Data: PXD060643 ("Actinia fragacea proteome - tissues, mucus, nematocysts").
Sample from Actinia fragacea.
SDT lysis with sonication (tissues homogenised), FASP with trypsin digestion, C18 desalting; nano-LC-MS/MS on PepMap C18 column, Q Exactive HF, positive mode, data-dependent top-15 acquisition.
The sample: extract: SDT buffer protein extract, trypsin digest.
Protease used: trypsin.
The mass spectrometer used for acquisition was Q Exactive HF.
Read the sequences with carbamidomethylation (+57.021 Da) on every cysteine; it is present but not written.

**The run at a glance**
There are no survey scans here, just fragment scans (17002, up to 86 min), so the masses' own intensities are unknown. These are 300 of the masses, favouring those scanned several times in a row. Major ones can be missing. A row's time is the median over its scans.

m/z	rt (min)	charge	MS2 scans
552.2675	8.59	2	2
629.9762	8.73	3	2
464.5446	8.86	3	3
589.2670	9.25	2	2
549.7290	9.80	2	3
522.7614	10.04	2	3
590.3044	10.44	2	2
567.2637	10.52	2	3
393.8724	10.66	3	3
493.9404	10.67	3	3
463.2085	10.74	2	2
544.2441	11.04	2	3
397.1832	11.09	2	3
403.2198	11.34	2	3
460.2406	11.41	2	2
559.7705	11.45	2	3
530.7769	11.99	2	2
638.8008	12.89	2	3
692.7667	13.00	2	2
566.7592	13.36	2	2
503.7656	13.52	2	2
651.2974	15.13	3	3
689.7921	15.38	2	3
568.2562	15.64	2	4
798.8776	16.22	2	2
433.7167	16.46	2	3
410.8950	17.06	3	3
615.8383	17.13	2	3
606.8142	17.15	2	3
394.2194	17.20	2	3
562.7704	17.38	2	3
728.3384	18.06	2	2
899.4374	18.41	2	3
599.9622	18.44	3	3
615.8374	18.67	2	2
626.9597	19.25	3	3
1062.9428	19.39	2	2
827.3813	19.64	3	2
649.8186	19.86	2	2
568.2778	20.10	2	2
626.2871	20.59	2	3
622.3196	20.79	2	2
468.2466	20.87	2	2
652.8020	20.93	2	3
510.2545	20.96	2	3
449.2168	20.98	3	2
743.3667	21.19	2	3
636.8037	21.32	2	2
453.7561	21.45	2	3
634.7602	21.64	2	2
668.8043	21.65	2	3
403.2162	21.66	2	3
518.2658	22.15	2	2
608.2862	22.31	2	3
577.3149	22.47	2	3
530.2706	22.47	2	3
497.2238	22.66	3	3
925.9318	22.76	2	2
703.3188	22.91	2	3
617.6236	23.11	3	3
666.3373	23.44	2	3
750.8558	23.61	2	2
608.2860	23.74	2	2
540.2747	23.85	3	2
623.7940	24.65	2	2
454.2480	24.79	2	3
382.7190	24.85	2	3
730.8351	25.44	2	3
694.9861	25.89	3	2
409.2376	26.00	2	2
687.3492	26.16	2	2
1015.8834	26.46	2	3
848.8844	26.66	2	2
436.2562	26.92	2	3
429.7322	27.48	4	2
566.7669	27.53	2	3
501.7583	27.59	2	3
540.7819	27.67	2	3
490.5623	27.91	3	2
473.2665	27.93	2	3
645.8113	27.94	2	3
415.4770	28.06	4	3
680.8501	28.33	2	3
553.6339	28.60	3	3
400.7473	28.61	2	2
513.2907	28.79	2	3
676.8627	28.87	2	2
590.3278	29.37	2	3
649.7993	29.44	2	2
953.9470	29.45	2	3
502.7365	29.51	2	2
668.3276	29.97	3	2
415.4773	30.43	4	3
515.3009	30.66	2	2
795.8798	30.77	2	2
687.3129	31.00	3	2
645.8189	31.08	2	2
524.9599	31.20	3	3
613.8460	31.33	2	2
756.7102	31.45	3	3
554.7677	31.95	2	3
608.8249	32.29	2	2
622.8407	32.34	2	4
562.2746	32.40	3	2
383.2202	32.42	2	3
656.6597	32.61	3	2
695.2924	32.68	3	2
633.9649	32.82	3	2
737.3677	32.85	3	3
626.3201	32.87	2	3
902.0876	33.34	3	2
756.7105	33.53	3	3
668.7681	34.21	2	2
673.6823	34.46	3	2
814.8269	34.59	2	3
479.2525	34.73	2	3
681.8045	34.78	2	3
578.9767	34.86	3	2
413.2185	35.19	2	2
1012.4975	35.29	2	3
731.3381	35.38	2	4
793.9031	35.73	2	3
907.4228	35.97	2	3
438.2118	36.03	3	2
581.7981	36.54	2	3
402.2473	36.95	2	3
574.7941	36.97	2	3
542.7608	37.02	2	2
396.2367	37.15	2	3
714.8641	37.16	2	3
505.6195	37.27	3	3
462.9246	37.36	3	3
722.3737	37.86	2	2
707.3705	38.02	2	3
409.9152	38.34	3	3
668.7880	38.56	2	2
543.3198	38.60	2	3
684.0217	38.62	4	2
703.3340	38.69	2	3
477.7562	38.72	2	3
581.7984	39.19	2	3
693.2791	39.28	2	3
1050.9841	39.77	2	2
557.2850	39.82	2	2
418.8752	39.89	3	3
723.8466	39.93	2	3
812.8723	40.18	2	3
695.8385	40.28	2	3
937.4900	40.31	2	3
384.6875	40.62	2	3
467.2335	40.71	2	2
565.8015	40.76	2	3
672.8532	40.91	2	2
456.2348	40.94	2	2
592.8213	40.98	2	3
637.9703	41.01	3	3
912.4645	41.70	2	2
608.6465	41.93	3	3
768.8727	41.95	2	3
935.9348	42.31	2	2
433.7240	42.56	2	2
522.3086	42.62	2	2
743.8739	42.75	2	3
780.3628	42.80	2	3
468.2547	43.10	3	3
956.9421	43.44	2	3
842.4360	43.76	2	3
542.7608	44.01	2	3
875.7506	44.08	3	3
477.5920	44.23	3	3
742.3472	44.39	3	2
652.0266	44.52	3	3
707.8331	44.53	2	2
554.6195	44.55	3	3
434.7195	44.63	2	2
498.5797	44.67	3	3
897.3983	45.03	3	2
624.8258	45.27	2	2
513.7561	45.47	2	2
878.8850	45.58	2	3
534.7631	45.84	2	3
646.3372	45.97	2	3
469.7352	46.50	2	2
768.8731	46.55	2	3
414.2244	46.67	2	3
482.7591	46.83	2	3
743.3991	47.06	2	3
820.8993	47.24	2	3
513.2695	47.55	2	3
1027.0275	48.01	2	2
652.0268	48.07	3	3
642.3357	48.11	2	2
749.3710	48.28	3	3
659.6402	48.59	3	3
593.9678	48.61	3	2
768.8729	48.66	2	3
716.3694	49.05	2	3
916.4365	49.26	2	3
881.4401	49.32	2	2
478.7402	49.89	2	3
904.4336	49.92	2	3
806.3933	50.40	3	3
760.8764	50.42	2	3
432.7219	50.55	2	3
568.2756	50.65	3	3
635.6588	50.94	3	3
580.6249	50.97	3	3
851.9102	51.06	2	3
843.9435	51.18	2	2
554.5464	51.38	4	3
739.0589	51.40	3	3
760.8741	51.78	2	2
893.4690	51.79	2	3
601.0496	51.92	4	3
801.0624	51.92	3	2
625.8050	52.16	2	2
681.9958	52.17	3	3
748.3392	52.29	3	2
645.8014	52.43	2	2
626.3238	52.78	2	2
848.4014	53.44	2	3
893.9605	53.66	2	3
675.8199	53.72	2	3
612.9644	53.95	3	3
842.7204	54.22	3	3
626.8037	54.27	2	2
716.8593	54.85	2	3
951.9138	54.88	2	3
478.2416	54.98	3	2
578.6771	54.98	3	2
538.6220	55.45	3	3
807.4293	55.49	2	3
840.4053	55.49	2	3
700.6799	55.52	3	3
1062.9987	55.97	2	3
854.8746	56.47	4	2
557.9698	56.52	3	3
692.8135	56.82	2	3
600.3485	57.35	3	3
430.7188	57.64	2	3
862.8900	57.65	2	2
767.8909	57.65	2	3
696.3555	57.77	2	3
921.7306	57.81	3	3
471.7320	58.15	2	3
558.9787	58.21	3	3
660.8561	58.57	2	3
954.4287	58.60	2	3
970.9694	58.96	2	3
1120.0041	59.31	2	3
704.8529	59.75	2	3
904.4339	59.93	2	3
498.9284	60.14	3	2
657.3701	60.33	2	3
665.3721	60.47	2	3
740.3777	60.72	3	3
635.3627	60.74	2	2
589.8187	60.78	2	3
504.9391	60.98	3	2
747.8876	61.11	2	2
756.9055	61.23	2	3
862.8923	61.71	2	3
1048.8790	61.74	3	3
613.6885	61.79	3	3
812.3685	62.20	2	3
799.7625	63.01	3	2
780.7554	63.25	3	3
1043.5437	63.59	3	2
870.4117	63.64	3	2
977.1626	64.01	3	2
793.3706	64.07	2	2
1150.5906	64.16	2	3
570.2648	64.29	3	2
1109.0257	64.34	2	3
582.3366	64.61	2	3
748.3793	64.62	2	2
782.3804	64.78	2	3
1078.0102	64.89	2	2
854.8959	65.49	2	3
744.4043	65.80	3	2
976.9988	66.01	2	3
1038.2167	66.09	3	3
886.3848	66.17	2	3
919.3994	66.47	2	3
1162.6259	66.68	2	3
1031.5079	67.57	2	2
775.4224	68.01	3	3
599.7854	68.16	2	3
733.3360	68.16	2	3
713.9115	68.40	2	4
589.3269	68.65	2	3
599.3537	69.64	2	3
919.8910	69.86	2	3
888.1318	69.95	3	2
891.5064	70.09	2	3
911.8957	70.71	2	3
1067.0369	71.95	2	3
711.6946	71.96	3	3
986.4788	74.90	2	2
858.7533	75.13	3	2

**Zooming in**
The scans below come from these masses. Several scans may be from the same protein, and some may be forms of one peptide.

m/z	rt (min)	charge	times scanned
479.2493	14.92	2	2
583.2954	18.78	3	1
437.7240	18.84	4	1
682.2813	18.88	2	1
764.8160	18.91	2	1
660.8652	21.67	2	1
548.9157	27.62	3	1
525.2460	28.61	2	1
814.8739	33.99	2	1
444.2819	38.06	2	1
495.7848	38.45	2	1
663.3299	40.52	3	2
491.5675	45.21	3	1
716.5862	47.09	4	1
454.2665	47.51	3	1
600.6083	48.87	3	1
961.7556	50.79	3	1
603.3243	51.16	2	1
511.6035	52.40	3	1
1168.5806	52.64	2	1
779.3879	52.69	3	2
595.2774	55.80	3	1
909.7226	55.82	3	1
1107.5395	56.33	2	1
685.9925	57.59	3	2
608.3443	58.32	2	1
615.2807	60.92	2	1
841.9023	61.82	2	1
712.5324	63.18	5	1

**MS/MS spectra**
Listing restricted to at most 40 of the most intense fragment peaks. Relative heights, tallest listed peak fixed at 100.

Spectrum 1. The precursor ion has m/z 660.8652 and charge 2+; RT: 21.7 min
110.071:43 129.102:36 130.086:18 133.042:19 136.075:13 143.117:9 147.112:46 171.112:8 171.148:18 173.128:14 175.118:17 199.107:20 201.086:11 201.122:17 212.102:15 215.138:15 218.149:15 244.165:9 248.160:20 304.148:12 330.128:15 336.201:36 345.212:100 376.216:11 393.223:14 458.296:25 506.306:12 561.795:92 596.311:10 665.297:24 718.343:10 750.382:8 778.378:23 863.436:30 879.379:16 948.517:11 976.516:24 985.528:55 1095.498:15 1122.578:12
Shortlist:
  VVHGIQNDIPTK - 99%
Source protein: Uncharacterized protein LOC116291863 isoform X1 (LOC116291863, A0A6P8HQL1, Actinia tenebrosa)
Peaks accounted for:
| m/z | ion |
|---|---|
| 345.212 | y3 |
| 561.795 | y10++ |
| 985.528 | y9 |
| 147.112 | y1 |
| 110.071 | immonium H |
| 336.201 | b3 |
| 129.102 | y1-H2O |
| 863.436 | b8 |
| 458.296 | y4 |
| 976.516 | b9 |
| 199.107 | int(PT) |
| 248.160 | y2 |
| 130.086 | y1-NH3 |
| 171.148 | a2 |
| 393.223 | b4 |
| 506.306 | b5 |
| 1122.578 | y10 |
| 948.517 | a9 |
| 143.117 | int(GI-CO) |
| 171.112 | int(GI) |

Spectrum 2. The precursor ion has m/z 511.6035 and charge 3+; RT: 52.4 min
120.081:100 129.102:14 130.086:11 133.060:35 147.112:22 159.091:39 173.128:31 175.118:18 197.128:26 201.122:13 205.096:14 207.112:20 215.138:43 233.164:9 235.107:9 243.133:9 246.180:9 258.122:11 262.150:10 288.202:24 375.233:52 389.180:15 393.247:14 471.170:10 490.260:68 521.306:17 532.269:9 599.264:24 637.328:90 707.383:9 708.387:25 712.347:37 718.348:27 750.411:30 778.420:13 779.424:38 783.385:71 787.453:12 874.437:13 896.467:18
Shortlist:
  KPEEDLALFDLSR - 99%
Source protein: Uncharacterized protein LOC116291863 isoform X1 (LOC116291863, A0A6P8HQL1, Actinia tenebrosa)
Peaks accounted for:
| m/z | ion |
|---|---|
| 120.081 | immonium F |
| 637.328 | y5 |
| 783.385 | b7 |
| 490.260 | y4 |
| 375.233 | y3 |
| 712.347 | b6 |
| 173.128 | int(LS-CO) |
| 750.411 | y6 |
| 599.264 | b5 |
| 896.467 | b8 |
| 175.118 | y1 |
| 201.122 | int(LS) |
| 471.170 | int(PEED) |
| 262.150 | y2 |

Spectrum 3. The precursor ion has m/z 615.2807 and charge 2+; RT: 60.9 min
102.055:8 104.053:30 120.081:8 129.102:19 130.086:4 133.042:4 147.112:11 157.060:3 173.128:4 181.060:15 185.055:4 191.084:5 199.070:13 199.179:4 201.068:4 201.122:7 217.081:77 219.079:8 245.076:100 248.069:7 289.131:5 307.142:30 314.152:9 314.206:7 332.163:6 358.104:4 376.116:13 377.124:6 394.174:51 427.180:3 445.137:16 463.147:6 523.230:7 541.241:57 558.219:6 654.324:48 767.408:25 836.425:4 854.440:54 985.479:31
Shortlist:
  DEMSLLFSCK - 99%
Source protein: Calbindin-32-like isoform X1 (LOC116306424, A0A6P8J2P9, Actinia tenebrosa)
Peaks accounted for:
| m/z | ion |
|---|---|
| 245.076 | b2 |
| 217.081 | a2 |
| 541.241 | y4 |
| 854.440 | y7 |
| 394.174 | y3 |
| 654.324 | y5 |
| 985.479 | y8 |
| 307.142 | y2 |
| 104.053 | immonium M |
| 767.408 | y6 |
| 129.102 | y1-H2O |
| 445.137 | b4-H2O |
| 376.116 | b3 |
| 147.112 | y1 |
| 314.152 | int(MSL-H2O) |
| 102.055 | immonium E |
| 120.081 | immonium F |
| 219.079 | int(MS) |
| 248.069 | int(SC) |
| 201.122 | int(SL) |
| 314.206 | int(SLL) |
| 523.230 | y4-H2O |
| 463.147 | b4 |
| 558.219 | b5-H2O |
| 332.163 | int(MSL) |
| 289.131 | y2-H2O |
| 191.084 | int(MS-CO) |
| 173.128 | int(SL-CO) |
| 358.104 | b3-H2O |
| 836.425 | y7-H2O |
| 130.086 | y1-NH3 |
| 133.042 | immonium C(cam) |
| 201.068 | int(MS-H2O) |

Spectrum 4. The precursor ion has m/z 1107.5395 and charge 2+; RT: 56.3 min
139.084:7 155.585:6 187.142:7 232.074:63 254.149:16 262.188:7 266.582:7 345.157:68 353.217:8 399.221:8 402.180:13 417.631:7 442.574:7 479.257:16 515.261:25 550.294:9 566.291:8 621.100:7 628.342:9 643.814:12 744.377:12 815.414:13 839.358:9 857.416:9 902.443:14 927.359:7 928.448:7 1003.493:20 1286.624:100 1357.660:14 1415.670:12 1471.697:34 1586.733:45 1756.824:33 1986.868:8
Shortlist:
  ACIIGLDGGAPWTSAGHANAFK - 99%
Source protein: Profilin (LOC116295971, A0A6P8HWP0, Actinia tenebrosa)
Peaks accounted for:
| m/z | ion |
|---|---|
| 1286.624 | y12 |
| 345.157 | b3 |
| 232.074 | b2 |
| 1586.733 | y16 |
| 1471.697 | y15 |
| 1756.824 | y18 |
| 515.261 | b5 |
| 1003.493 | y10 |
| 479.257 | y4 |
| 902.443 | y9 |
| 1357.660 | y13 |
| 815.414 | y8 |
| 744.377 | y7 |
| 643.814 | y12++ |
| 550.294 | y5 |
| 628.342 | b6 |
| 857.416 | b9 |
| 399.221 | int(IGLD) |
| 928.448 | b10 |

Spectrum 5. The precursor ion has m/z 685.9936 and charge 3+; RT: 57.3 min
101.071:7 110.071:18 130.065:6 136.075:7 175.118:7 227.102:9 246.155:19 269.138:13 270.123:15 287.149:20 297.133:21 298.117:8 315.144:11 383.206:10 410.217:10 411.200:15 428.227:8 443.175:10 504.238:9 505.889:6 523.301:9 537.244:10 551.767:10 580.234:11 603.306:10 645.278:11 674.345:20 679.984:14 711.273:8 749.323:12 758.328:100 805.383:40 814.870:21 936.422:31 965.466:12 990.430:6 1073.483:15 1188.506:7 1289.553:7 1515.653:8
Shortlist:
  QWILPETDHMMAVEEAR - 99%
Source protein: Reticulocalbin-3 (LOC116294961, A0A6P8HQ76, Actinia tenebrosa)
Peaks accounted for:
| m/z | ion |
|---|---|
| 758.328 | y13++ |
| 805.383 | y7 |
| 936.422 | y8 |
| 297.133 | b2-H2O |
| 814.870 | y14++ |
| 674.345 | y6 |
| 287.149 | a2 |
| 246.155 | y2 |
| 110.071 | immonium H |
| 411.200 | b3-NH3 |
| 1073.483 | y9 |
| 679.984 | parent-H2O+++ |
| 749.323 | y13-H2O++ |
| 965.466 | b8-H2O |
| 580.234 | int(PETDH) |
| 645.278 | y11++ |
| 315.144 | b2 |
| 410.217 | b3-H2O |
| 537.244 | y9++ |
| 603.306 | y5 |
| 551.767 | b9-H2O++ |
| 443.175 | int(PETD) |
| 523.301 | b4-H2O |
| 227.102 | int(PE) |
| 504.238 | y4 |
| 298.117 | b2-NH3 |
| 428.227 | b3 |
| 1515.653 | y13 |
| 711.273 | int(PETDHM) |
| 101.071 | a1 |
| 1188.506 | y10 |
| 175.118 | y1 |
| 1289.553 | y11 |

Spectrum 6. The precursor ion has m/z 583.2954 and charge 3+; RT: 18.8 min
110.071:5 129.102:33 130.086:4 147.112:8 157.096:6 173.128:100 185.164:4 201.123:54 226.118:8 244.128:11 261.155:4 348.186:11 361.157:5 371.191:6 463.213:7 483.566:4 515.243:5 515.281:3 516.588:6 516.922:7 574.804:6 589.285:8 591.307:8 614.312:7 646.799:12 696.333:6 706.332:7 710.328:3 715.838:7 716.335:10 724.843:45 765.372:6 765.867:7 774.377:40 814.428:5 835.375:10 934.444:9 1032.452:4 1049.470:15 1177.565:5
Shortlist:
  SLVGVDKDVEDKDSNK - 99%
Source protein: Reticulocalbin-3 (LOC116294961, A0A6P8HQ76, Actinia tenebrosa)
Peaks accounted for:
| m/z | ion |
|---|---|
| 173.128 | a2 |
| 201.123 | b2 |
| 724.843 | y13++ |
| 774.377 | y14++ |
| 129.102 | y1-H2O |
| 1049.470 | y9 |
| 646.799 | y11++ |
| 348.186 | y3 |
| 244.128 | y2-NH3 |
| 716.335 | y13-NH3++ |
| 835.375 | y7 |
| 934.444 | y8 |
| 147.112 | y1 |
| 589.285 | y10++ |
| 591.307 | y5 |
| 706.332 | y6 |
| 765.867 | y14-NH3++ |
| 516.922 | y14+++ isotope |
| 715.838 | y13-H2O++ |
| 463.213 | y4 |
| 516.588 | y14+++ |
| 157.096 | int(VG) |
| 696.333 | y12++ |
| 765.372 | y14-H2O++ |
| 371.191 | int(VGVD) |
| 1177.565 | y10 |
| 814.428 | b8 |
| 1032.452 | y9-NH3 |
| 130.086 | y1-NH3 |
| 483.566 | y13+++ |
| 261.155 | y2 |

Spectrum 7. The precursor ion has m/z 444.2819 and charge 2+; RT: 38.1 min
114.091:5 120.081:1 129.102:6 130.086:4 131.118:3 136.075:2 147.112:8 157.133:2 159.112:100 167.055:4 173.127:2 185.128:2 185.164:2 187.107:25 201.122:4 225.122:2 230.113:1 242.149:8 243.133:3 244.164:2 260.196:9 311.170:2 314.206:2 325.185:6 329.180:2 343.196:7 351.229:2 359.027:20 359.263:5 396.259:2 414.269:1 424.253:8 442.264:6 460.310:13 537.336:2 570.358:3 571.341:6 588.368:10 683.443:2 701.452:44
Shortlist:
  SVIEKAIK - 65%
Source protein: ATP-dependent (S)-NAD(P)H-hydrate dehydratase (LOC116304332, A0A6P8ISN3, Actinia tenebrosa), if the peptide is right
Peaks accounted for:
| m/z | ion |
|---|---|
| 159.112 | a2 |
| 701.452 | y6 |
| 187.107 | b2 |
| 588.368 | y5 |
| 260.196 | y2 |
| 147.112 | y1 |
| 571.341 | y5-NH3 |
| 129.102 | y1-H2O |
| 442.264 | int(IEKA) |
| 130.086 | y1-NH3 |
| 570.358 | y5-H2O |
| 243.133 | int(IE) |
| 329.180 | int(EKA) |
| 311.170 | int(EKA-H2O) |
| 351.229 | y6++ |
| 683.443 | y6-H2O |
| 157.133 | int(AI-CO) |
| 185.128 | int(AI) |
| 314.206 | y3-NH3 |
| 225.122 | int(IE-H2O) |

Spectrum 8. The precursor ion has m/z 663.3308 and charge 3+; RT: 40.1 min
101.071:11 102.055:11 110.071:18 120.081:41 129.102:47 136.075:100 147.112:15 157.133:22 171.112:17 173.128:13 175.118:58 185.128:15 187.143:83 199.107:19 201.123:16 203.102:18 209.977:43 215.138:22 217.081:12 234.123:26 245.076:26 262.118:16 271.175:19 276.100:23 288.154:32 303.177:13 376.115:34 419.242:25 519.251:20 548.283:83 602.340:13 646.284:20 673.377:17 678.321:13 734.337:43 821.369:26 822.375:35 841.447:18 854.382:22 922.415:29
Shortlist: not identified

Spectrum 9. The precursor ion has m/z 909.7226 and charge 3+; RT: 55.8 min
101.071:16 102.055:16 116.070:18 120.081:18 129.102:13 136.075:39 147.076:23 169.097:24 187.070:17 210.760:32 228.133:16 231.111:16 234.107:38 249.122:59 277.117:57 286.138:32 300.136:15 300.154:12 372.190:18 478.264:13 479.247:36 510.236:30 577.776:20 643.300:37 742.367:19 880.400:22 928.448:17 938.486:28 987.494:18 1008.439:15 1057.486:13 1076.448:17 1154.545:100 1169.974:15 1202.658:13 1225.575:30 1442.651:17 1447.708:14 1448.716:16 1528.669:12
Shortlist:
  EFLGEYTDDESSEAPEWVHEETK - 90%
Source protein: Reticulocalbin-3 (LOC116294961, A0A6P8HQ76, Actinia tenebrosa)
Peaks accounted for:
| m/z | ion |
|---|---|
| 1154.545 | y9 |
| 249.122 | a2 |
| 277.117 | b2 |
| 136.075 | immonium Y |
| 643.300 | y5 |
| 1225.575 | y10 |
| 169.097 | int(AP) |
| 577.776 | y9++ |
| 742.367 | y6 |
| 120.081 | immonium F |
| 372.190 | b3-H2O |
| 116.070 | y2-NH3++ |
| 928.448 | y7 |
| 187.070 | int(GE) |
| 1076.448 | y18++ |
| 102.055 | a1 |
| 129.102 | y1-H2O |
| 1057.486 | y8 |
| 300.154 | int(LGE) |
| 1528.669 | y13 |

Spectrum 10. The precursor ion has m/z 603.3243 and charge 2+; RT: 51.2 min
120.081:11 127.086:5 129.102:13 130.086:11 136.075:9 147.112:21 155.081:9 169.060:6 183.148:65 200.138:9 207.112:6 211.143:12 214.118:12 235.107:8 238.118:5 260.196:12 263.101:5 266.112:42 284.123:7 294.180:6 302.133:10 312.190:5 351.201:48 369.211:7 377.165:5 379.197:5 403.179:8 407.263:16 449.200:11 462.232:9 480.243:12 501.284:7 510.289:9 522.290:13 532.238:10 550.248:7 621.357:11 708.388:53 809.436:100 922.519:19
Shortlist:
  EGPITSVDFIK - 99%
Source protein: Calbindin-32-like isoform X1 (LOC116306424, A0A6P8J2P9, Actinia tenebrosa)
Peaks accounted for:
| m/z | ion |
|---|---|
| 809.436 | y7 |
| 183.148 | int(PI-CO) |
| 708.388 | y6 |
| 266.112 | b3-H2O |
| 147.112 | y1 |
| 922.519 | y8 |
| 407.263 | y3 |
| 522.290 | y4 |
| 129.102 | y1-H2O |
| 260.196 | y2 |
| 480.243 | b5-H2O |
| 211.143 | int(PI) |
| 621.357 | y5 |
| 120.081 | immonium F |
| 130.086 | y1-NH3 |
| 449.200 | int(SVDF) |
| 302.133 | int(SVD) |
| 510.289 | y9++ |
| 155.081 | int(GP) |
| 403.179 | int(TSVD) |
| 235.107 | int(DF-CO) |
| 369.211 | int(GPIT) |
| 284.123 | b3 |
| 501.284 | y9-H2O++ |
| 294.180 | int(PIT-H2O) |
| 169.060 | b2-H2O |
| 379.197 | b4-H2O |
| 127.086 | int(GP-CO) |
| 263.101 | int(DF) |
| 312.190 | int(PIT) |

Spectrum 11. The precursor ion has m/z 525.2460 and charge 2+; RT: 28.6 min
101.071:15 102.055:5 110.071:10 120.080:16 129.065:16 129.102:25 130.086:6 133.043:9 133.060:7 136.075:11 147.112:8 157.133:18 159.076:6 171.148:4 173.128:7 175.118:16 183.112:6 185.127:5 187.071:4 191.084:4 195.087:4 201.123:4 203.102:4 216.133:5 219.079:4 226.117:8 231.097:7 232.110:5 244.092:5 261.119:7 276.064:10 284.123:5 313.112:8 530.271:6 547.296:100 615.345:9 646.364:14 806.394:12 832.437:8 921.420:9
Shortlist:
  GADCVPQFR - 99%
Source protein: Mitochondrial intermembrane space import and assembly protein 40-A-like (LOC116305941, A0A6P8J0Z3, Actinia tenebrosa)
Peaks accounted for:
| m/z | ion |
|---|---|
| 547.296 | y4 |
| 129.065 | b2 |
| 120.080 | immonium F |
| 175.118 | y1 |
| 101.071 | a2 |
| 646.364 | y5 |
| 806.394 | y6 |
| 276.064 | int(DC) |
| 133.043 | immonium C(cam) |
| 921.420 | y7 |
| 226.117 | int(PQ) |
| 530.271 | y4-NH3 |
| 159.076 | int(AD-CO) |
| 244.092 | b3 |
| 187.071 | int(AD) |

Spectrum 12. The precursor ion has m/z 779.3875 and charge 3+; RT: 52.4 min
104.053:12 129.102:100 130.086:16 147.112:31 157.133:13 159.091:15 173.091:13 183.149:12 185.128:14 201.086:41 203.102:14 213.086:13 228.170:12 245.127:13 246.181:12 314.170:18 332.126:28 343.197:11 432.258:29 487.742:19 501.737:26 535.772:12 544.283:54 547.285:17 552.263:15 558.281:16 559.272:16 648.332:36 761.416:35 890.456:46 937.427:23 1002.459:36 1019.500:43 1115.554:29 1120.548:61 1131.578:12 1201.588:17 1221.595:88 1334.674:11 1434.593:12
Shortlist:
  KVDTDKDEAITTEELTDWVK - 99%
Source protein: Reticulocalbin-3 (LOC116294961, A0A6P8HQ76, Actinia tenebrosa)
Peaks accounted for:
| m/z | ion |
|---|---|
| 129.102 | y1-H2O |
| 1221.595 | y10 |
| 1120.548 | y9 |
| 890.456 | y7 |
| 1019.500 | y8 |
| 201.086 | int(EA) |
| 648.332 | y5 |
| 761.416 | y6 |
| 147.112 | y1 |
| 432.258 | y3 |
| 1115.554 | b10 |
| 501.737 | b9++ |
| 314.170 | int(EAI) |
| 547.285 | y4 |
| 558.281 | b10++ |
| 559.272 | b5 |
| 130.086 | y1-NH3 |
| 552.263 | y9-NH3++ |
| 159.091 | immonium W |
| 185.128 | int(AI) |
| 203.102 | int(TT) |
| 173.091 | int(EA-CO) |
| 157.133 | int(AI-CO) |
| 246.181 | y2 |
| 228.170 | b2 |
| 343.197 | b3 |
| 1334.674 | y11 |

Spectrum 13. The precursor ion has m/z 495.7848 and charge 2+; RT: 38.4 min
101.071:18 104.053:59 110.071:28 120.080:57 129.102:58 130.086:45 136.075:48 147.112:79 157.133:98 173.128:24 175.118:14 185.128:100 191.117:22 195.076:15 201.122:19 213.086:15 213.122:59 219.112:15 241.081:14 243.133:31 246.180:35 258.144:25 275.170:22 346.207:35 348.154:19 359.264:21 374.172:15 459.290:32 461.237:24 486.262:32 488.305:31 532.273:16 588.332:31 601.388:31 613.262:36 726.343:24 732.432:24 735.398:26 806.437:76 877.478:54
Shortlist:
  LAAFELAQK - 99%
Source protein: Stress-induced-phosphoprotein 1 (LOC116296946, A0A6P8I070, Actinia tenebrosa)
Peaks accounted for:
| m/z | ion |
|---|---|
| 185.128 | b2 |
| 157.133 | a2 |
| 147.112 | y1 |
| 806.437 | y7 |
| 129.102 | y1-H2O |
| 120.080 | immonium F |
| 877.478 | y8 |
| 130.086 | y1-NH3 |
| 346.207 | y3 |
| 459.290 | y4 |
| 588.332 | y5 |
| 243.133 | int(EL) |
| 735.398 | y6 |
| 258.144 | y2-NH3 |
| 461.237 | int(AFEL) |
| 275.170 | y2 |
| 191.117 | int(AF-CO) |
| 348.154 | int(AFE) |
| 101.071 | immonium Q |
| 532.273 | b5 |
| 219.112 | int(AF) |
Probable second peptide in the scan: QEMLEIVK, charge 2, m/z 495.27; its peaks: y2 246.180, y3 359.264, y4 488.305, y5 601.388, y6 732.432

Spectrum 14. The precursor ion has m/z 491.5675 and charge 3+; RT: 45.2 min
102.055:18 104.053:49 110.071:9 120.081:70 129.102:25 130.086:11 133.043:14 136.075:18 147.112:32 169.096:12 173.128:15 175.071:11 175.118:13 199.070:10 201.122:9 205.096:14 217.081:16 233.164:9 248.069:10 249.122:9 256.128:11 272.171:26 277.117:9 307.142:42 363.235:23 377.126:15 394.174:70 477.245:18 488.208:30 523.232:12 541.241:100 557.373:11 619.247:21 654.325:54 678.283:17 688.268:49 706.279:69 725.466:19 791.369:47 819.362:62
Against scan 3, the neutral mass is about 243.13 Da heavier. Shared peaks include scan 3's y1, y2, y3, y4 and y5. Moved by the same mass: that scan's b2 to 488.208 (b4 here), b3 to 619.247 (b5 here), b4 to 706.279 (b6 here).
Shortlist:
  SRDEMSLLFSCK - 99%
Source protein: Calbindin-32-like isoform X1 (LOC116306424, A0A6P8J2P9, Actinia tenebrosa)
Peaks accounted for:
| m/z | ion |
|---|---|
| 541.241 | y4 |
| 394.174 | y3 |
| 120.081 | immonium F |
| 706.279 | b6 |
| 819.362 | b7 |
| 654.325 | y5 |
| 104.053 | immonium M |
| 688.268 | b6-H2O |
| 791.369 | a7 |
| 307.142 | y2 |
| 147.112 | y1 |
| 488.208 | b4 |
| 129.102 | y1-H2O |
| 619.247 | b5 |
| 102.055 | immonium E |
| 678.283 | a6 |
| 173.128 | int(SL-CO) |
| 133.043 | immonium C(cam) |
| 523.232 | y4-H2O |
| 130.086 | y1-NH3 |
| 248.069 | int(SC) |
| 201.122 | int(SL) |

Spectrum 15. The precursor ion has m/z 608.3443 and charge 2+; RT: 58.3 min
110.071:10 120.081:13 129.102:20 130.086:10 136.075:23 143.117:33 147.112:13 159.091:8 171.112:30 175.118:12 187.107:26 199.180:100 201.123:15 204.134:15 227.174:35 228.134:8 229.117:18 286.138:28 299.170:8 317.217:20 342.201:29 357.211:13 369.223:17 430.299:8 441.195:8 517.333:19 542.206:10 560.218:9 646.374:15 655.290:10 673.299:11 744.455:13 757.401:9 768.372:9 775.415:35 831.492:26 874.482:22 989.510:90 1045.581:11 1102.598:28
Shortlist:
  ILDVEESLLGK - 99%
Source protein: Calbindin-32-like isoform X1 (LOC116306424, A0A6P8J2P9, Actinia tenebrosa)
Peaks accounted for:
| m/z | ion |
|---|---|
| 199.180 | a2 |
| 989.510 | y9 |
| 775.415 | y7 |
| 227.174 | b2 |
| 143.117 | int(LG-CO) |
| 171.112 | int(LG) |
| 342.201 | b3 |
| 1102.598 | y10 |
| 187.107 | y2-NH3 |
| 874.482 | y8 |
| 317.217 | y3 |
| 129.102 | y1-H2O |
| 517.333 | y5 |
| 229.117 | int(LD) |
| 201.123 | int(SL) |
| 646.374 | y6 |
| 204.134 | y2 |
| 147.112 | y1 |
| 130.086 | y1-NH3 |
| 768.372 | b7-H2O |
| 757.401 | y7-H2O |
| 430.299 | y4 |

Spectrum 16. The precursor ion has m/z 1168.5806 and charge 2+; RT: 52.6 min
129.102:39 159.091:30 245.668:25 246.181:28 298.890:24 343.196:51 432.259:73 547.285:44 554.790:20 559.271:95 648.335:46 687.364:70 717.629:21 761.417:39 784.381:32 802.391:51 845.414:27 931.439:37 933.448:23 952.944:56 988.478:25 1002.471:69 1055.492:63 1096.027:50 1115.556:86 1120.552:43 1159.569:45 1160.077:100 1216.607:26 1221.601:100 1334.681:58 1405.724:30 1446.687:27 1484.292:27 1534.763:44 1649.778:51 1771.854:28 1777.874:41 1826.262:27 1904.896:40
The same neutral mass as scan 12, at another charge and at about the same time. Shared peaks include that scan's y2, y3, y4, y5, y6, y9, y10 and y11.
Shortlist:
  KVDTDKDEAITTEELTDWVK - 99%
Source protein: Reticulocalbin-3 (LOC116294961, A0A6P8HQ76, Actinia tenebrosa)
Peaks accounted for:
| m/z | ion |
|---|---|
| 1221.601 | y10 |
| 1160.077 | parent-NH3++ |
| 559.271 | b5 |
| 1115.556 | b10 |
| 432.259 | y3 |
| 687.364 | b6 |
| 1002.471 | b9 |
| 1334.681 | y11 |
| 952.944 | b17++ |
| 343.196 | b3 |
| 802.391 | b7 |
| 1649.778 | y14 |
| 1096.027 | y19-NH3++ |
| 648.335 | y5 |
| 1159.569 | parent-H2O++ |
| 547.285 | y4 |
| 1534.763 | y13 |
| 1120.552 | y9 |
| 1777.874 | y15 |
| 1904.896 | b17 |
| 761.417 | y6 |
| 129.102 | y1-H2O |
| 931.439 | b8 |
| 784.381 | b7-H2O |
| 159.091 | immonium W |
| 1405.724 | y12 |
| 246.181 | y2 |
| 1771.854 | b16-H2O |
| 1446.687 | b13 |
| 1216.607 | b11 |
| 988.478 | y17-H2O++ |

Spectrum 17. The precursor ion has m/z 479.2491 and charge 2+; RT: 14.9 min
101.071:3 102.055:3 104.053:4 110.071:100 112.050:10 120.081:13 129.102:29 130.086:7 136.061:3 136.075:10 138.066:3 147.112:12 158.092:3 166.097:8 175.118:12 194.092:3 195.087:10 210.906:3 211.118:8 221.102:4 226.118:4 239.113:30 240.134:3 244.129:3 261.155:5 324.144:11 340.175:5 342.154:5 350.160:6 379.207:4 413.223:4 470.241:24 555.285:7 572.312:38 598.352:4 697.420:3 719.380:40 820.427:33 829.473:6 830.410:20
Shortlist:
  HTFPSVNR - 98%
Source protein: glutamyl aminopeptidase (LOC116299877, A0A6P8I8R5, Actinia tenebrosa)
Peaks accounted for:
| m/z | ion |
|---|---|
| 110.071 | immonium H |
| 719.380 | y6 |
| 572.312 | y5 |
| 820.427 | y7 |
| 239.113 | b2 |
| 470.241 | parent-H2O++ |
| 120.081 | immonium F |
| 175.118 | y1 |
| 211.118 | a2 |
| 555.285 | y5-NH3 |
| 221.102 | b2-H2O |
| 158.092 | y1-NH3 |

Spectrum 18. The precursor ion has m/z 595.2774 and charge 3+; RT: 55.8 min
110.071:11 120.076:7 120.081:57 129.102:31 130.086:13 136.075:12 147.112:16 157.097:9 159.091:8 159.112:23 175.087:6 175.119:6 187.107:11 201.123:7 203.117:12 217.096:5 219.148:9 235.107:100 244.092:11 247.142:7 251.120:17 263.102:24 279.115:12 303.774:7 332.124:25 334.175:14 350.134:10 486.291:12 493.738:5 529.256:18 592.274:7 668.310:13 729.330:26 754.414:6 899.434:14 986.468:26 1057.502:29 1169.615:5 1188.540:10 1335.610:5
Shortlist:
  DFSVFMASGIHCEGVK - 99%
Source protein: Profilin (LOC116295971, A0A6P8HWP0, Actinia tenebrosa)
Peaks accounted for:
| m/z | ion |
|---|---|
| 235.107 | a2 |
| 120.081 | immonium F |
| 129.102 | y1-H2O |
| 1057.502 | y10 |
| 986.468 | y9 |
| 729.330 | y6 |
| 332.124 | b3-H2O |
| 263.102 | b2 |
| 159.112 | int(SV-CO) |
| 529.256 | y10++ |
| 251.120 | int(FM-CO) |
| 147.112 | y1 |
| 334.175 | int(FSV) |
| 899.434 | y8 |
| 668.310 | y12++ |
| 130.086 | y1-NH3 |
| 279.115 | int(FM) |
| 187.107 | int(SV) |
| 110.071 | immonium H |
| 1188.540 | y11 |
| 350.134 | b3 |
| 157.097 | int(GV) |
| 219.148 | int(VF-CO) |
| 247.142 | int(VF) |
| 592.274 | y5 |
| 493.738 | y9++ |
| 1335.610 | y12 |

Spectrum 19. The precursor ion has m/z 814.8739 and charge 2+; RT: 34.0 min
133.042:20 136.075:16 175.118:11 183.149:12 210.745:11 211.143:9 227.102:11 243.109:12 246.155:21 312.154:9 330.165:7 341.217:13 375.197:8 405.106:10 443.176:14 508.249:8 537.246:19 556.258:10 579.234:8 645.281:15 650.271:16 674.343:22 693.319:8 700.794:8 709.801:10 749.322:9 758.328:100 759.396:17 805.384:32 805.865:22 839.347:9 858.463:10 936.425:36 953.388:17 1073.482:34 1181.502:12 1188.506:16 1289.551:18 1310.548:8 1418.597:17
Against scan 5, this peptide measures about 427.23 Da lighter. Recurring here: scan 5's y7, y8, y9, y9++, y10, y11, y11++ and y13++.
Shortlist:
  LPETDHMMAVEEAR - 99%
Source protein: Reticulocalbin-3 (LOC116294961, A0A6P8HQ76, Actinia tenebrosa)
Peaks accounted for:
| m/z | ion |
|---|---|
| 758.328 | y13++ |
| 936.425 | y8 |
| 1073.482 | y9 |
| 805.384 | y7 |
| 674.343 | y6 |
| 805.865 | parent-H2O++ |
| 246.155 | y2 |
| 537.246 | y9++ |
| 1289.551 | y11 |
| 1418.597 | y12 |
| 1188.506 | y10 |
| 645.281 | y11++ |
| 443.176 | int(PETD) |
| 183.149 | a2 |
| 227.102 | int(PE) |
| 175.118 | y1 |
| 709.801 | y12++ |
| 556.258 | b5 |
| 749.322 | y13-H2O++ |
| 211.143 | b2 |
| 375.197 | y3 |
| 700.794 | y12-H2O++ |
| 693.319 | b6 |

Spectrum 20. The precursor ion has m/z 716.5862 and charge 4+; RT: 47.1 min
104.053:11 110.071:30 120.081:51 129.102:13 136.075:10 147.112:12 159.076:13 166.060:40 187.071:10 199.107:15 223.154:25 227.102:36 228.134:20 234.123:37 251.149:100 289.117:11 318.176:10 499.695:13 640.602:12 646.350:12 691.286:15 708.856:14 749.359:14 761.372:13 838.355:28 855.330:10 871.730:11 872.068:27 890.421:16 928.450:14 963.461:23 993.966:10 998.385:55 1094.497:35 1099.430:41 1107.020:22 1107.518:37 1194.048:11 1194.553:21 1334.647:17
Shortlist:
  LHPESSPEMGDIHVTETIEDIDRDK - 90%
Source protein: Reticulocalbin-3 (LOC116294961, A0A6P8HQ76, Actinia tenebrosa)
Peaks accounted for:
| m/z | ion |
|---|---|
| 251.149 | b2 |
| 1107.518 | y19++ isotope |
| 110.071 | immonium H |
| 872.068 | y23+++ isotope |
| 223.154 | a2 |
| 1107.020 | y19++ |
| 1194.553 | y21++ isotope |
| 1334.647 | y11 |
| 890.421 | y7 |
| 928.450 | y16++ |
| 129.102 | y1-H2O |
| 761.372 | y6 |
| 147.112 | y1 |
| 646.350 | y5 |
| 871.730 | y23+++ |
| 1194.048 | y21++ |
| 104.053 | immonium M |
| 993.966 | y17++ |

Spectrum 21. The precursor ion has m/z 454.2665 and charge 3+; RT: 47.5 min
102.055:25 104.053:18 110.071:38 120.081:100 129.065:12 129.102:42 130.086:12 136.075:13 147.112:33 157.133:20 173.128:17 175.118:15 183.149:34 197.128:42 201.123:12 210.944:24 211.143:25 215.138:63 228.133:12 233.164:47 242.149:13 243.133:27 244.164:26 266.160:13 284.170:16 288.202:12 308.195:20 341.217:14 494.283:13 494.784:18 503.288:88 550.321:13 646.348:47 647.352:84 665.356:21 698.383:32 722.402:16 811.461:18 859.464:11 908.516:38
Shortlist:
  EIIPPLLETAHK - 99%
Source protein: ATP-dependent (S)-NAD(P)H-hydrate dehydratase (LOC116304332, A0A6P8ISN3, Actinia tenebrosa)
Peaks accounted for:
| m/z | ion |
|---|---|
| 503.288 | y9++ |
| 215.138 | a2 |
| 129.102 | y1-H2O |
| 110.071 | immonium H |
| 908.516 | y8 |
| 147.112 | y1 |
| 698.383 | y6 |
| 243.133 | b2 |
| 102.055 | a1 |
| 308.195 | int(IPP) |
| 811.461 | y7 |
| 284.170 | y2 |
| 266.160 | y2-H2O |
| 550.321 | b5 |
| 494.283 | y9-H2O++ |
| 130.086 | y1-NH3 |

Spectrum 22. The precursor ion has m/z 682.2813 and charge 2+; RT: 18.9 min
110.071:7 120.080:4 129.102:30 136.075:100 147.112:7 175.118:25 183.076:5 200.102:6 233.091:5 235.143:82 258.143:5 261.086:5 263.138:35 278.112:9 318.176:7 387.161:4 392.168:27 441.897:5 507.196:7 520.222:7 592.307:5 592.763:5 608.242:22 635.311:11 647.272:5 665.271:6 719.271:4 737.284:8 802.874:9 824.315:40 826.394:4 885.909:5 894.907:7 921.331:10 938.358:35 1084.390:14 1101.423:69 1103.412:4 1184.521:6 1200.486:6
Shortlist:
  YVYNSETDGCR - 99%
Source protein: Golgi reassembly-stacking protein 2-like (LOC116288756, A0A6P8H7J2, Actinia tenebrosa)
Peaks accounted for:
| m/z | ion |
|---|---|
| 136.075 | immonium Y |
| 235.143 | a2 |
| 1101.423 | y9 |
| 824.315 | y7 |
| 263.138 | b2 |
| 938.358 | y8 |
| 392.168 | y3 |
| 175.118 | y1 |
| 608.242 | y5 |
| 1084.390 | y9-NH3 |
| 921.331 | y8-NH3 |
| 278.112 | int(YN) |
| 737.284 | y6 |
| 507.196 | y4 |
| 1200.486 | y10 |
| 719.271 | y6-H2O |

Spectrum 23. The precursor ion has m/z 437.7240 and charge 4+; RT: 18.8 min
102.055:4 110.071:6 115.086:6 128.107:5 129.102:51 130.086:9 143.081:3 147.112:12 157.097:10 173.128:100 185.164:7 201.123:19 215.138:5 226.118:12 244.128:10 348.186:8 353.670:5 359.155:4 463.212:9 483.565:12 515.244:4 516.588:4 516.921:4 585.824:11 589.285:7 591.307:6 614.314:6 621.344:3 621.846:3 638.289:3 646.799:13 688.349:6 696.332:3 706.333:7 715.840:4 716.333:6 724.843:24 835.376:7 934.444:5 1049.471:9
The same neutral mass as scan 6, at another charge and at about the same time. Recurring here: scan 6's y8, y9, y10++, y11++, y12++, y13++, y13+++ and y14+++.
Shortlist:
  SLVGVDKDVEDKDSNK - 99%
Source protein: Reticulocalbin-3 (LOC116294961, A0A6P8HQ76, Actinia tenebrosa)
Peaks accounted for:
| m/z | ion |
|---|---|
| 173.128 | a2 |
| 129.102 | y1-H2O |
| 724.843 | y13++ |
| 201.123 | b2 |
| 646.799 | y11++ |
| 483.565 | y13+++ |
| 147.112 | y1 |
| 157.097 | int(VG) |
| 244.128 | y2-NH3 |
| 463.212 | y4 |
| 1049.471 | y9 |
| 130.086 | y1-NH3 |
| 348.186 | y3 |
| 589.285 | y10++ |
| 835.376 | y7 |
| 706.333 | y6 |
| 591.307 | y5 |
| 716.333 | y13-NH3++ |
| 934.444 | y8 |
| 353.670 | y6++ |
| 516.921 | y14+++ isotope |
| 102.055 | immonium E |
| 516.588 | y14+++ |
| 359.155 | int(DKD) |
| 715.840 | y13-H2O++ |
| 638.289 | y11-NH3++ |
| 696.332 | y12++ |

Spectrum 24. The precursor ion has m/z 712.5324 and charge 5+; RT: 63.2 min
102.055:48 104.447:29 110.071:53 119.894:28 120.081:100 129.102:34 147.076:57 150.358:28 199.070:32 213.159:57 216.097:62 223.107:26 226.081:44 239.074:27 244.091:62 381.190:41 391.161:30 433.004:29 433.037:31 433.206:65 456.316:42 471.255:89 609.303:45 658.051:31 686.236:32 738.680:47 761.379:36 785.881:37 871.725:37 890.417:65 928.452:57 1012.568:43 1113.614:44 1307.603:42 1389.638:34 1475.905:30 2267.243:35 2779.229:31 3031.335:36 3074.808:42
Relative to scan 20, this peptide measures about 695.31 Da heavier. The peaks in common include scan 20's y6, y7, y16++ and y23+++.
Shortlist:
  NEFGTFLHPESSPEMGDIHVTETIEDIDRDK - 60%
Source protein: Reticulocalbin-3 (LOC116294961, A0A6P8HQ76, Actinia tenebrosa), if the peptide is right
Peaks accounted for:
| m/z | ion |
|---|---|
| 120.081 | immonium F |
| 890.417 | y7 |
| 216.097 | a2 |
| 244.091 | b2 |
| 928.452 | y16++ |
| 110.071 | immonium H |
| 102.055 | immonium E |
| 226.081 | b2-H2O |
| 381.190 | y6++ |
| 871.725 | y23+++ |
| 785.881 | y13++ |
| 761.379 | y6 |
| 129.102 | y1-H2O |
| 391.161 | b3 |

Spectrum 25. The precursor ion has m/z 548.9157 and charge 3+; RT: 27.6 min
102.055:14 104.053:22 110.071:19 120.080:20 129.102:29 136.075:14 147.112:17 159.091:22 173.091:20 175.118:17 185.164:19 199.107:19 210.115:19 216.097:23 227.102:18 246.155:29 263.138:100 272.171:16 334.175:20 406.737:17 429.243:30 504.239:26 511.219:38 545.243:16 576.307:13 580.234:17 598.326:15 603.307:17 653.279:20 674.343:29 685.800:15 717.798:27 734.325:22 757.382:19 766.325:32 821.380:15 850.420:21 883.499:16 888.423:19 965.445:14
Relative to scan 19, the neutral mass is about 15.99 Da heavier. The peaks in common include that scan's y1, y2 and y6. Moved by the same mass, divided by the ion's charge: scan 19's y7 to 821.380, y9++ to 545.243, y11++ to 653.279, y12++ to 717.798, y13++ to 766.325.
Shortlist:
  LPETDHMM[Oxidation]AVEEAR - 95%
Source protein: Reticulocalbin-3 (LOC116294961, A0A6P8HQ76, Actinia tenebrosa)
Peaks accounted for:
| m/z | ion |
|---|---|
| 511.219 | y13+++ |
| 766.325 | y13++ |
| 246.155 | y2 |
| 674.343 | y6 |
| 717.798 | y12++ |
| 504.239 | y4 |
| 104.053 | immonium M |
| 734.325 | y13-CH4SO++ |
| 653.279 | y11++ |
| 888.423 | y8-CH4SO |
| 110.071 | immonium H |
| 757.382 | y7-CH4SO |
| 580.234 | int(PETDH) |
| 603.307 | y5 |
| 175.118 | y1 |
| 545.243 | y9++ |
| 685.800 | y12-CH4SO++ |
| 821.380 | y7 |
| 102.055 | immonium E |

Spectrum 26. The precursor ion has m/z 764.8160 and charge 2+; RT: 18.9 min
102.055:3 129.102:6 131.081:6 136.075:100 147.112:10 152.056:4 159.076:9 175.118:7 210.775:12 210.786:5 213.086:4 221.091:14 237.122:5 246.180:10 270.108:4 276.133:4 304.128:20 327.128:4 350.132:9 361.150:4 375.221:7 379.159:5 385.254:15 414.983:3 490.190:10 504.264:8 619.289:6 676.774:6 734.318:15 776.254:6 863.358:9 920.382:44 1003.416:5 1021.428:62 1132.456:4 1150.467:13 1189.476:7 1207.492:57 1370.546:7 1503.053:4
Shortlist:
  GTYGETGEDDEEVK - 99%
Source protein: Reticulocalbin-3 (LOC116294961, A0A6P8HQ76, Actinia tenebrosa)
Peaks accounted for:
| m/z | ion |
|---|---|
| 136.075 | immonium Y |
| 1021.428 | y9 |
| 1207.492 | y11 |
| 920.382 | y8 |
| 304.128 | b3-H2O |
| 734.318 | y6 |
| 221.091 | int(YG) |
| 1150.467 | y10 |
| 147.112 | y1 |
| 490.190 | b5-H2O |
| 246.180 | y2 |
| 159.076 | b2 |
| 350.132 | int(YGE) |
| 863.358 | y7 |
| 504.264 | y4 |
| 1189.476 | y11-H2O |
| 1370.546 | y12 |
| 375.221 | y3 |
| 131.081 | a2 |
| 676.774 | y12-H2O++ |
| 129.102 | y1-H2O |
| 619.289 | y5 |
| 1003.416 | y9-H2O |
| 379.159 | b4 |
| 1132.456 | y10-H2O |
| 361.150 | b4-H2O |
| 102.055 | immonium E |

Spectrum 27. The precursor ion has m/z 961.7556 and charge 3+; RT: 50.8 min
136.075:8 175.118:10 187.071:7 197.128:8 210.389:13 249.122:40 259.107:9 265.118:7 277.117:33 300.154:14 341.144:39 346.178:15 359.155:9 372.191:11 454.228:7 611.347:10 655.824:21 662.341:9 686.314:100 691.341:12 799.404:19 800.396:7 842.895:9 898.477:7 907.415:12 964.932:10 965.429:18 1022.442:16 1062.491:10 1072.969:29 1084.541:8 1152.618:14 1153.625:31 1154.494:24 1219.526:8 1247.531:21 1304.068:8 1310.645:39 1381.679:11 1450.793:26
Compared with scan 9, this peptide measures about 156.10 Da heavier. The peaks in common include that scan's b2. Shifted by that mass, divided by the ion's charge: that scan's y5 to 799.404 (y6 here), y6 to 898.477 (y7 here), y7 to 1084.541 (y8 here), y9 to 1310.645 (y10 here), y9++ to 655.824 (y10++ here).
Shortlist:
  EFLGEYTDDESSEAPEWVHEETKR - 99%
Source protein: Reticulocalbin-3 (LOC116294961, A0A6P8HQ76, Actinia tenebrosa)
Peaks accounted for:
| m/z | ion |
|---|---|
| 249.122 | a2 |
| 1310.645 | y10 |
| 277.117 | b2 |
| 1072.969 | y18++ |
| 1154.494 | y19++ |
| 655.824 | y10++ |
| 1247.531 | y21++ |
| 799.404 | y6 |
| 965.429 | y16++ isotope |
| 1022.442 | y17++ |
| 300.154 | int(LGE) |
| 691.341 | y11++ |
| 907.415 | y15++ |
| 372.191 | b3-H2O |
| 1381.679 | y11 |
| 964.932 | y16++ |
| 175.118 | y1 |
| 842.895 | y14++ |
| 662.341 | y5 |
| 259.107 | b2-H2O |
| 1304.068 | y22++ |
| 1084.541 | y8 |
| 136.075 | immonium Y |
| 898.477 | y7 |
| 187.071 | int(GE) |
| 265.118 | int(YT) |

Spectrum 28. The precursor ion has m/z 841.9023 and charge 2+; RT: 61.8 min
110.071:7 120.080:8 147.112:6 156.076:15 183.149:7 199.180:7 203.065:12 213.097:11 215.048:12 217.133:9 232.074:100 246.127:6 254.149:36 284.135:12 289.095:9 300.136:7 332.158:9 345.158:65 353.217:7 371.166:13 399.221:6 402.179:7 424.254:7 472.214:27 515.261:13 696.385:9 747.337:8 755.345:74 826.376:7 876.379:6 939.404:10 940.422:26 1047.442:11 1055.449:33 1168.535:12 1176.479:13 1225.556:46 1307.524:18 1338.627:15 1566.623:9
Relative to scan 4, the neutral mass is about 531.27 Da lighter. Recurring here: that scan's b2, b3 and b5. Shifted by that mass: that scan's y7 to 213.097 (y2 here), y8 to 284.135 (y3 here), y9 to 371.166 (y4 here), y10 to 472.214 (y5 here), y12 to 755.345 (y7 here).
Shortlist:
  ACIIGLDGGAPWTSAGH - 99%
Source protein: Profilin (LOC116295971, A0A6P8HWP0, Actinia tenebrosa)
Peaks accounted for:
| m/z | ion |
|---|---|
| 232.074 | b2 |
| 755.345 | y7 |
| 345.158 | b3 |
| 1225.556 | y13 |
| 1055.449 | y11 |
| 472.214 | y5 |
| 940.422 | y10 |
| 156.076 | y1 |
| 1338.627 | y14 |
| 371.166 | y4 |
| 515.261 | b5 |
| 284.135 | y3 |
| 1168.535 | y12 |
| 213.097 | y2 |
| 110.071 | immonium H |
| 826.376 | y8 |
| 399.221 | int(IGLD) |

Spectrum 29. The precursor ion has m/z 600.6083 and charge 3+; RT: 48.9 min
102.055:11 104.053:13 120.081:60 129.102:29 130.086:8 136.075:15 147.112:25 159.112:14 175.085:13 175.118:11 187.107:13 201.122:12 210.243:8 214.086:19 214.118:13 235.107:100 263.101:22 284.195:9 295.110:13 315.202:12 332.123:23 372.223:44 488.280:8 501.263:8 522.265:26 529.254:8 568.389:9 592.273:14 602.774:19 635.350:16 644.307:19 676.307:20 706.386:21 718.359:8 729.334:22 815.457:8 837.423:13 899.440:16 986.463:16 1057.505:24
Relative to scan 18, this peptide measures about 15.99 Da heavier. Recurring here: that scan's b2, y1, y5, y6, y8, y9, y10 and y10++. Shifted by that mass, divided by the ion's charge: scan 18's y12++ to 676.307.
Shortlist:
  DFSVFM[Oxidation]ASGIHCEGVK - 99%
Source protein: Profilin (LOC116295971, A0A6P8HWP0, Actinia tenebrosa)
Peaks accounted for:
| m/z | ion |
|---|---|
| 235.107 | a2 |
| 120.081 | immonium F |
| 129.102 | y1-H2O |
| 147.112 | y1 |
| 1057.505 | y10 |
| 332.123 | b3-H2O |
| 263.101 | b2 |
| 729.334 | y6 |
| 676.307 | y12++ |
| 644.307 | y12-CH4SO++ |
| 602.774 | y11++ |
| 986.463 | y9 |
| 899.440 | y8 |
| 592.273 | y5 |
| 159.112 | int(SV-CO) |
| 295.110 | int(FM[Oxidation]) |
| 104.053 | immonium M |
| 187.107 | int(SV) |
| 102.055 | immonium E |
| 529.254 | y10++ |
| 130.086 | y1-NH3 |

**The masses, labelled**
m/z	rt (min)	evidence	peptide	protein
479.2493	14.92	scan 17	HTFPSVNR	glutamyl aminopeptidase (A0A6P8I8R5)
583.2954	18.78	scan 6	SLVGVDKDVEDKDSNK	Reticulocalbin-3 (A0A6P8HQ76)
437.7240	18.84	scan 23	SLVGVDKDVEDKDSNK	Reticulocalbin-3 (A0A6P8HQ76)
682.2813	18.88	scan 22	YVYNSETDGCR	Golgi reassembly-stacking protein 2-like (A0A6P8H7J2)
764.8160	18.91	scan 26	GTYGETGEDDEEVK	Reticulocalbin-3 (A0A6P8HQ76)
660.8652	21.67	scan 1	VVHGIQNDIPTK	Uncharacterized protein LOC116291863 isoform X1 (A0A6P8HQL1)
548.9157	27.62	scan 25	LPETDHMM[Oxidation]AVEEAR	Reticulocalbin-3 (A0A6P8HQ76)
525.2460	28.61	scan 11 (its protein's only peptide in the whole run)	GADCVPQFR	Mitochondrial intermembrane space import and assembly protein 40-A-like (A0A6P8J0Z3) (rests on one peptide)
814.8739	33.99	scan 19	LPETDHMMAVEEAR	Reticulocalbin-3 (A0A6P8HQ76)
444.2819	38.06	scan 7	SVIEKAIK (uncertain)	ATP-dependent (S)-NAD(P)H-hydrate dehydratase (A0A6P8ISN3), if the peptide is right
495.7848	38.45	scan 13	LAAFELAQK	Stress-induced-phosphoprotein 1 (A0A6P8I070)
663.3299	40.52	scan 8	unlabelled	-
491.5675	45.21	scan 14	SRDEMSLLFSCK	Calbindin-32-like isoform X1 (A0A6P8J2P9)
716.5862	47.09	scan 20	LHPESSPEMGDIHVTETIEDIDRDK	Reticulocalbin-3 (A0A6P8HQ76)
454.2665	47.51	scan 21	EIIPPLLETAHK	ATP-dependent (S)-NAD(P)H-hydrate dehydratase (A0A6P8ISN3)
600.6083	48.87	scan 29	DFSVFM[Oxidation]ASGIHCEGVK	Profilin (A0A6P8HWP0)
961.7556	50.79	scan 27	EFLGEYTDDESSEAPEWVHEETKR	Reticulocalbin-3 (A0A6P8HQ76)
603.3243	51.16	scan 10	EGPITSVDFIK	Calbindin-32-like isoform X1 (A0A6P8J2P9)
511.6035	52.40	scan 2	KPEEDLALFDLSR	Uncharacterized protein LOC116291863 isoform X1 (A0A6P8HQL1)
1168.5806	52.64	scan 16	KVDTDKDEAITTEELTDWVK	Reticulocalbin-3 (A0A6P8HQ76)
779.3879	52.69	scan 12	KVDTDKDEAITTEELTDWVK	Reticulocalbin-3 (A0A6P8HQ76)
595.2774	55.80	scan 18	DFSVFMASGIHCEGVK	Profilin (A0A6P8HWP0)
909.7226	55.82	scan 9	EFLGEYTDDESSEAPEWVHEETK	Reticulocalbin-3 (A0A6P8HQ76)
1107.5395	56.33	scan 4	ACIIGLDGGAPWTSAGHANAFK	Profilin (A0A6P8HWP0)
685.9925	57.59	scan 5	QWILPETDHMMAVEEAR	Reticulocalbin-3 (A0A6P8HQ76)
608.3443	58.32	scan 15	ILDVEESLLGK	Calbindin-32-like isoform X1 (A0A6P8J2P9)
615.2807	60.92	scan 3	DEMSLLFSCK	Calbindin-32-like isoform X1 (A0A6P8J2P9)
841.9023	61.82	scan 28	ACIIGLDGGAPWTSAGH	Profilin (A0A6P8HWP0)
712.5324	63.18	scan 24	NEFGTFLHPESSPEMGDIHVTETIEDIDRDK (uncertain)	Reticulocalbin-3 (A0A6P8HQ76), if the peptide is right

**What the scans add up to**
- Scans 1 and 2: 2 peptides of Uncharacterized protein LOC116291863 isoform X1 (LOC116291863, A0A6P8HQL1, Actinia tenebrosa). These scans cover residues 269-281 and 370-381 of its 458 residues.
- Scans 3, 10, 14 and 15: 4 peptides of Calbindin-32-like isoform X1 (LOC116306424, A0A6P8J2P9, Actinia tenebrosa). These scans cover residues 84-94, 99-109 and 258-269 of its 269 residues.
- Scans 4, 18, 28 and 29: 3 peptides of Profilin (LOC116295971, A0A6P8HWP0, Actinia tenebrosa). These scans cover residues 26-47 and 64-79 of its 140 residues.
- Scans 5, 6, 9, 12, 16, 19, 20, 23, 25, 26 and 27: 8 peptides of Reticulocalbin-3 (LOC116294961, A0A6P8HQ76, Actinia tenebrosa). These scans cover residues 80-99, 106-121, 133-146, 176-200, 208-231 and 251-267 of its 310 residues. Scan 24 may belong here too.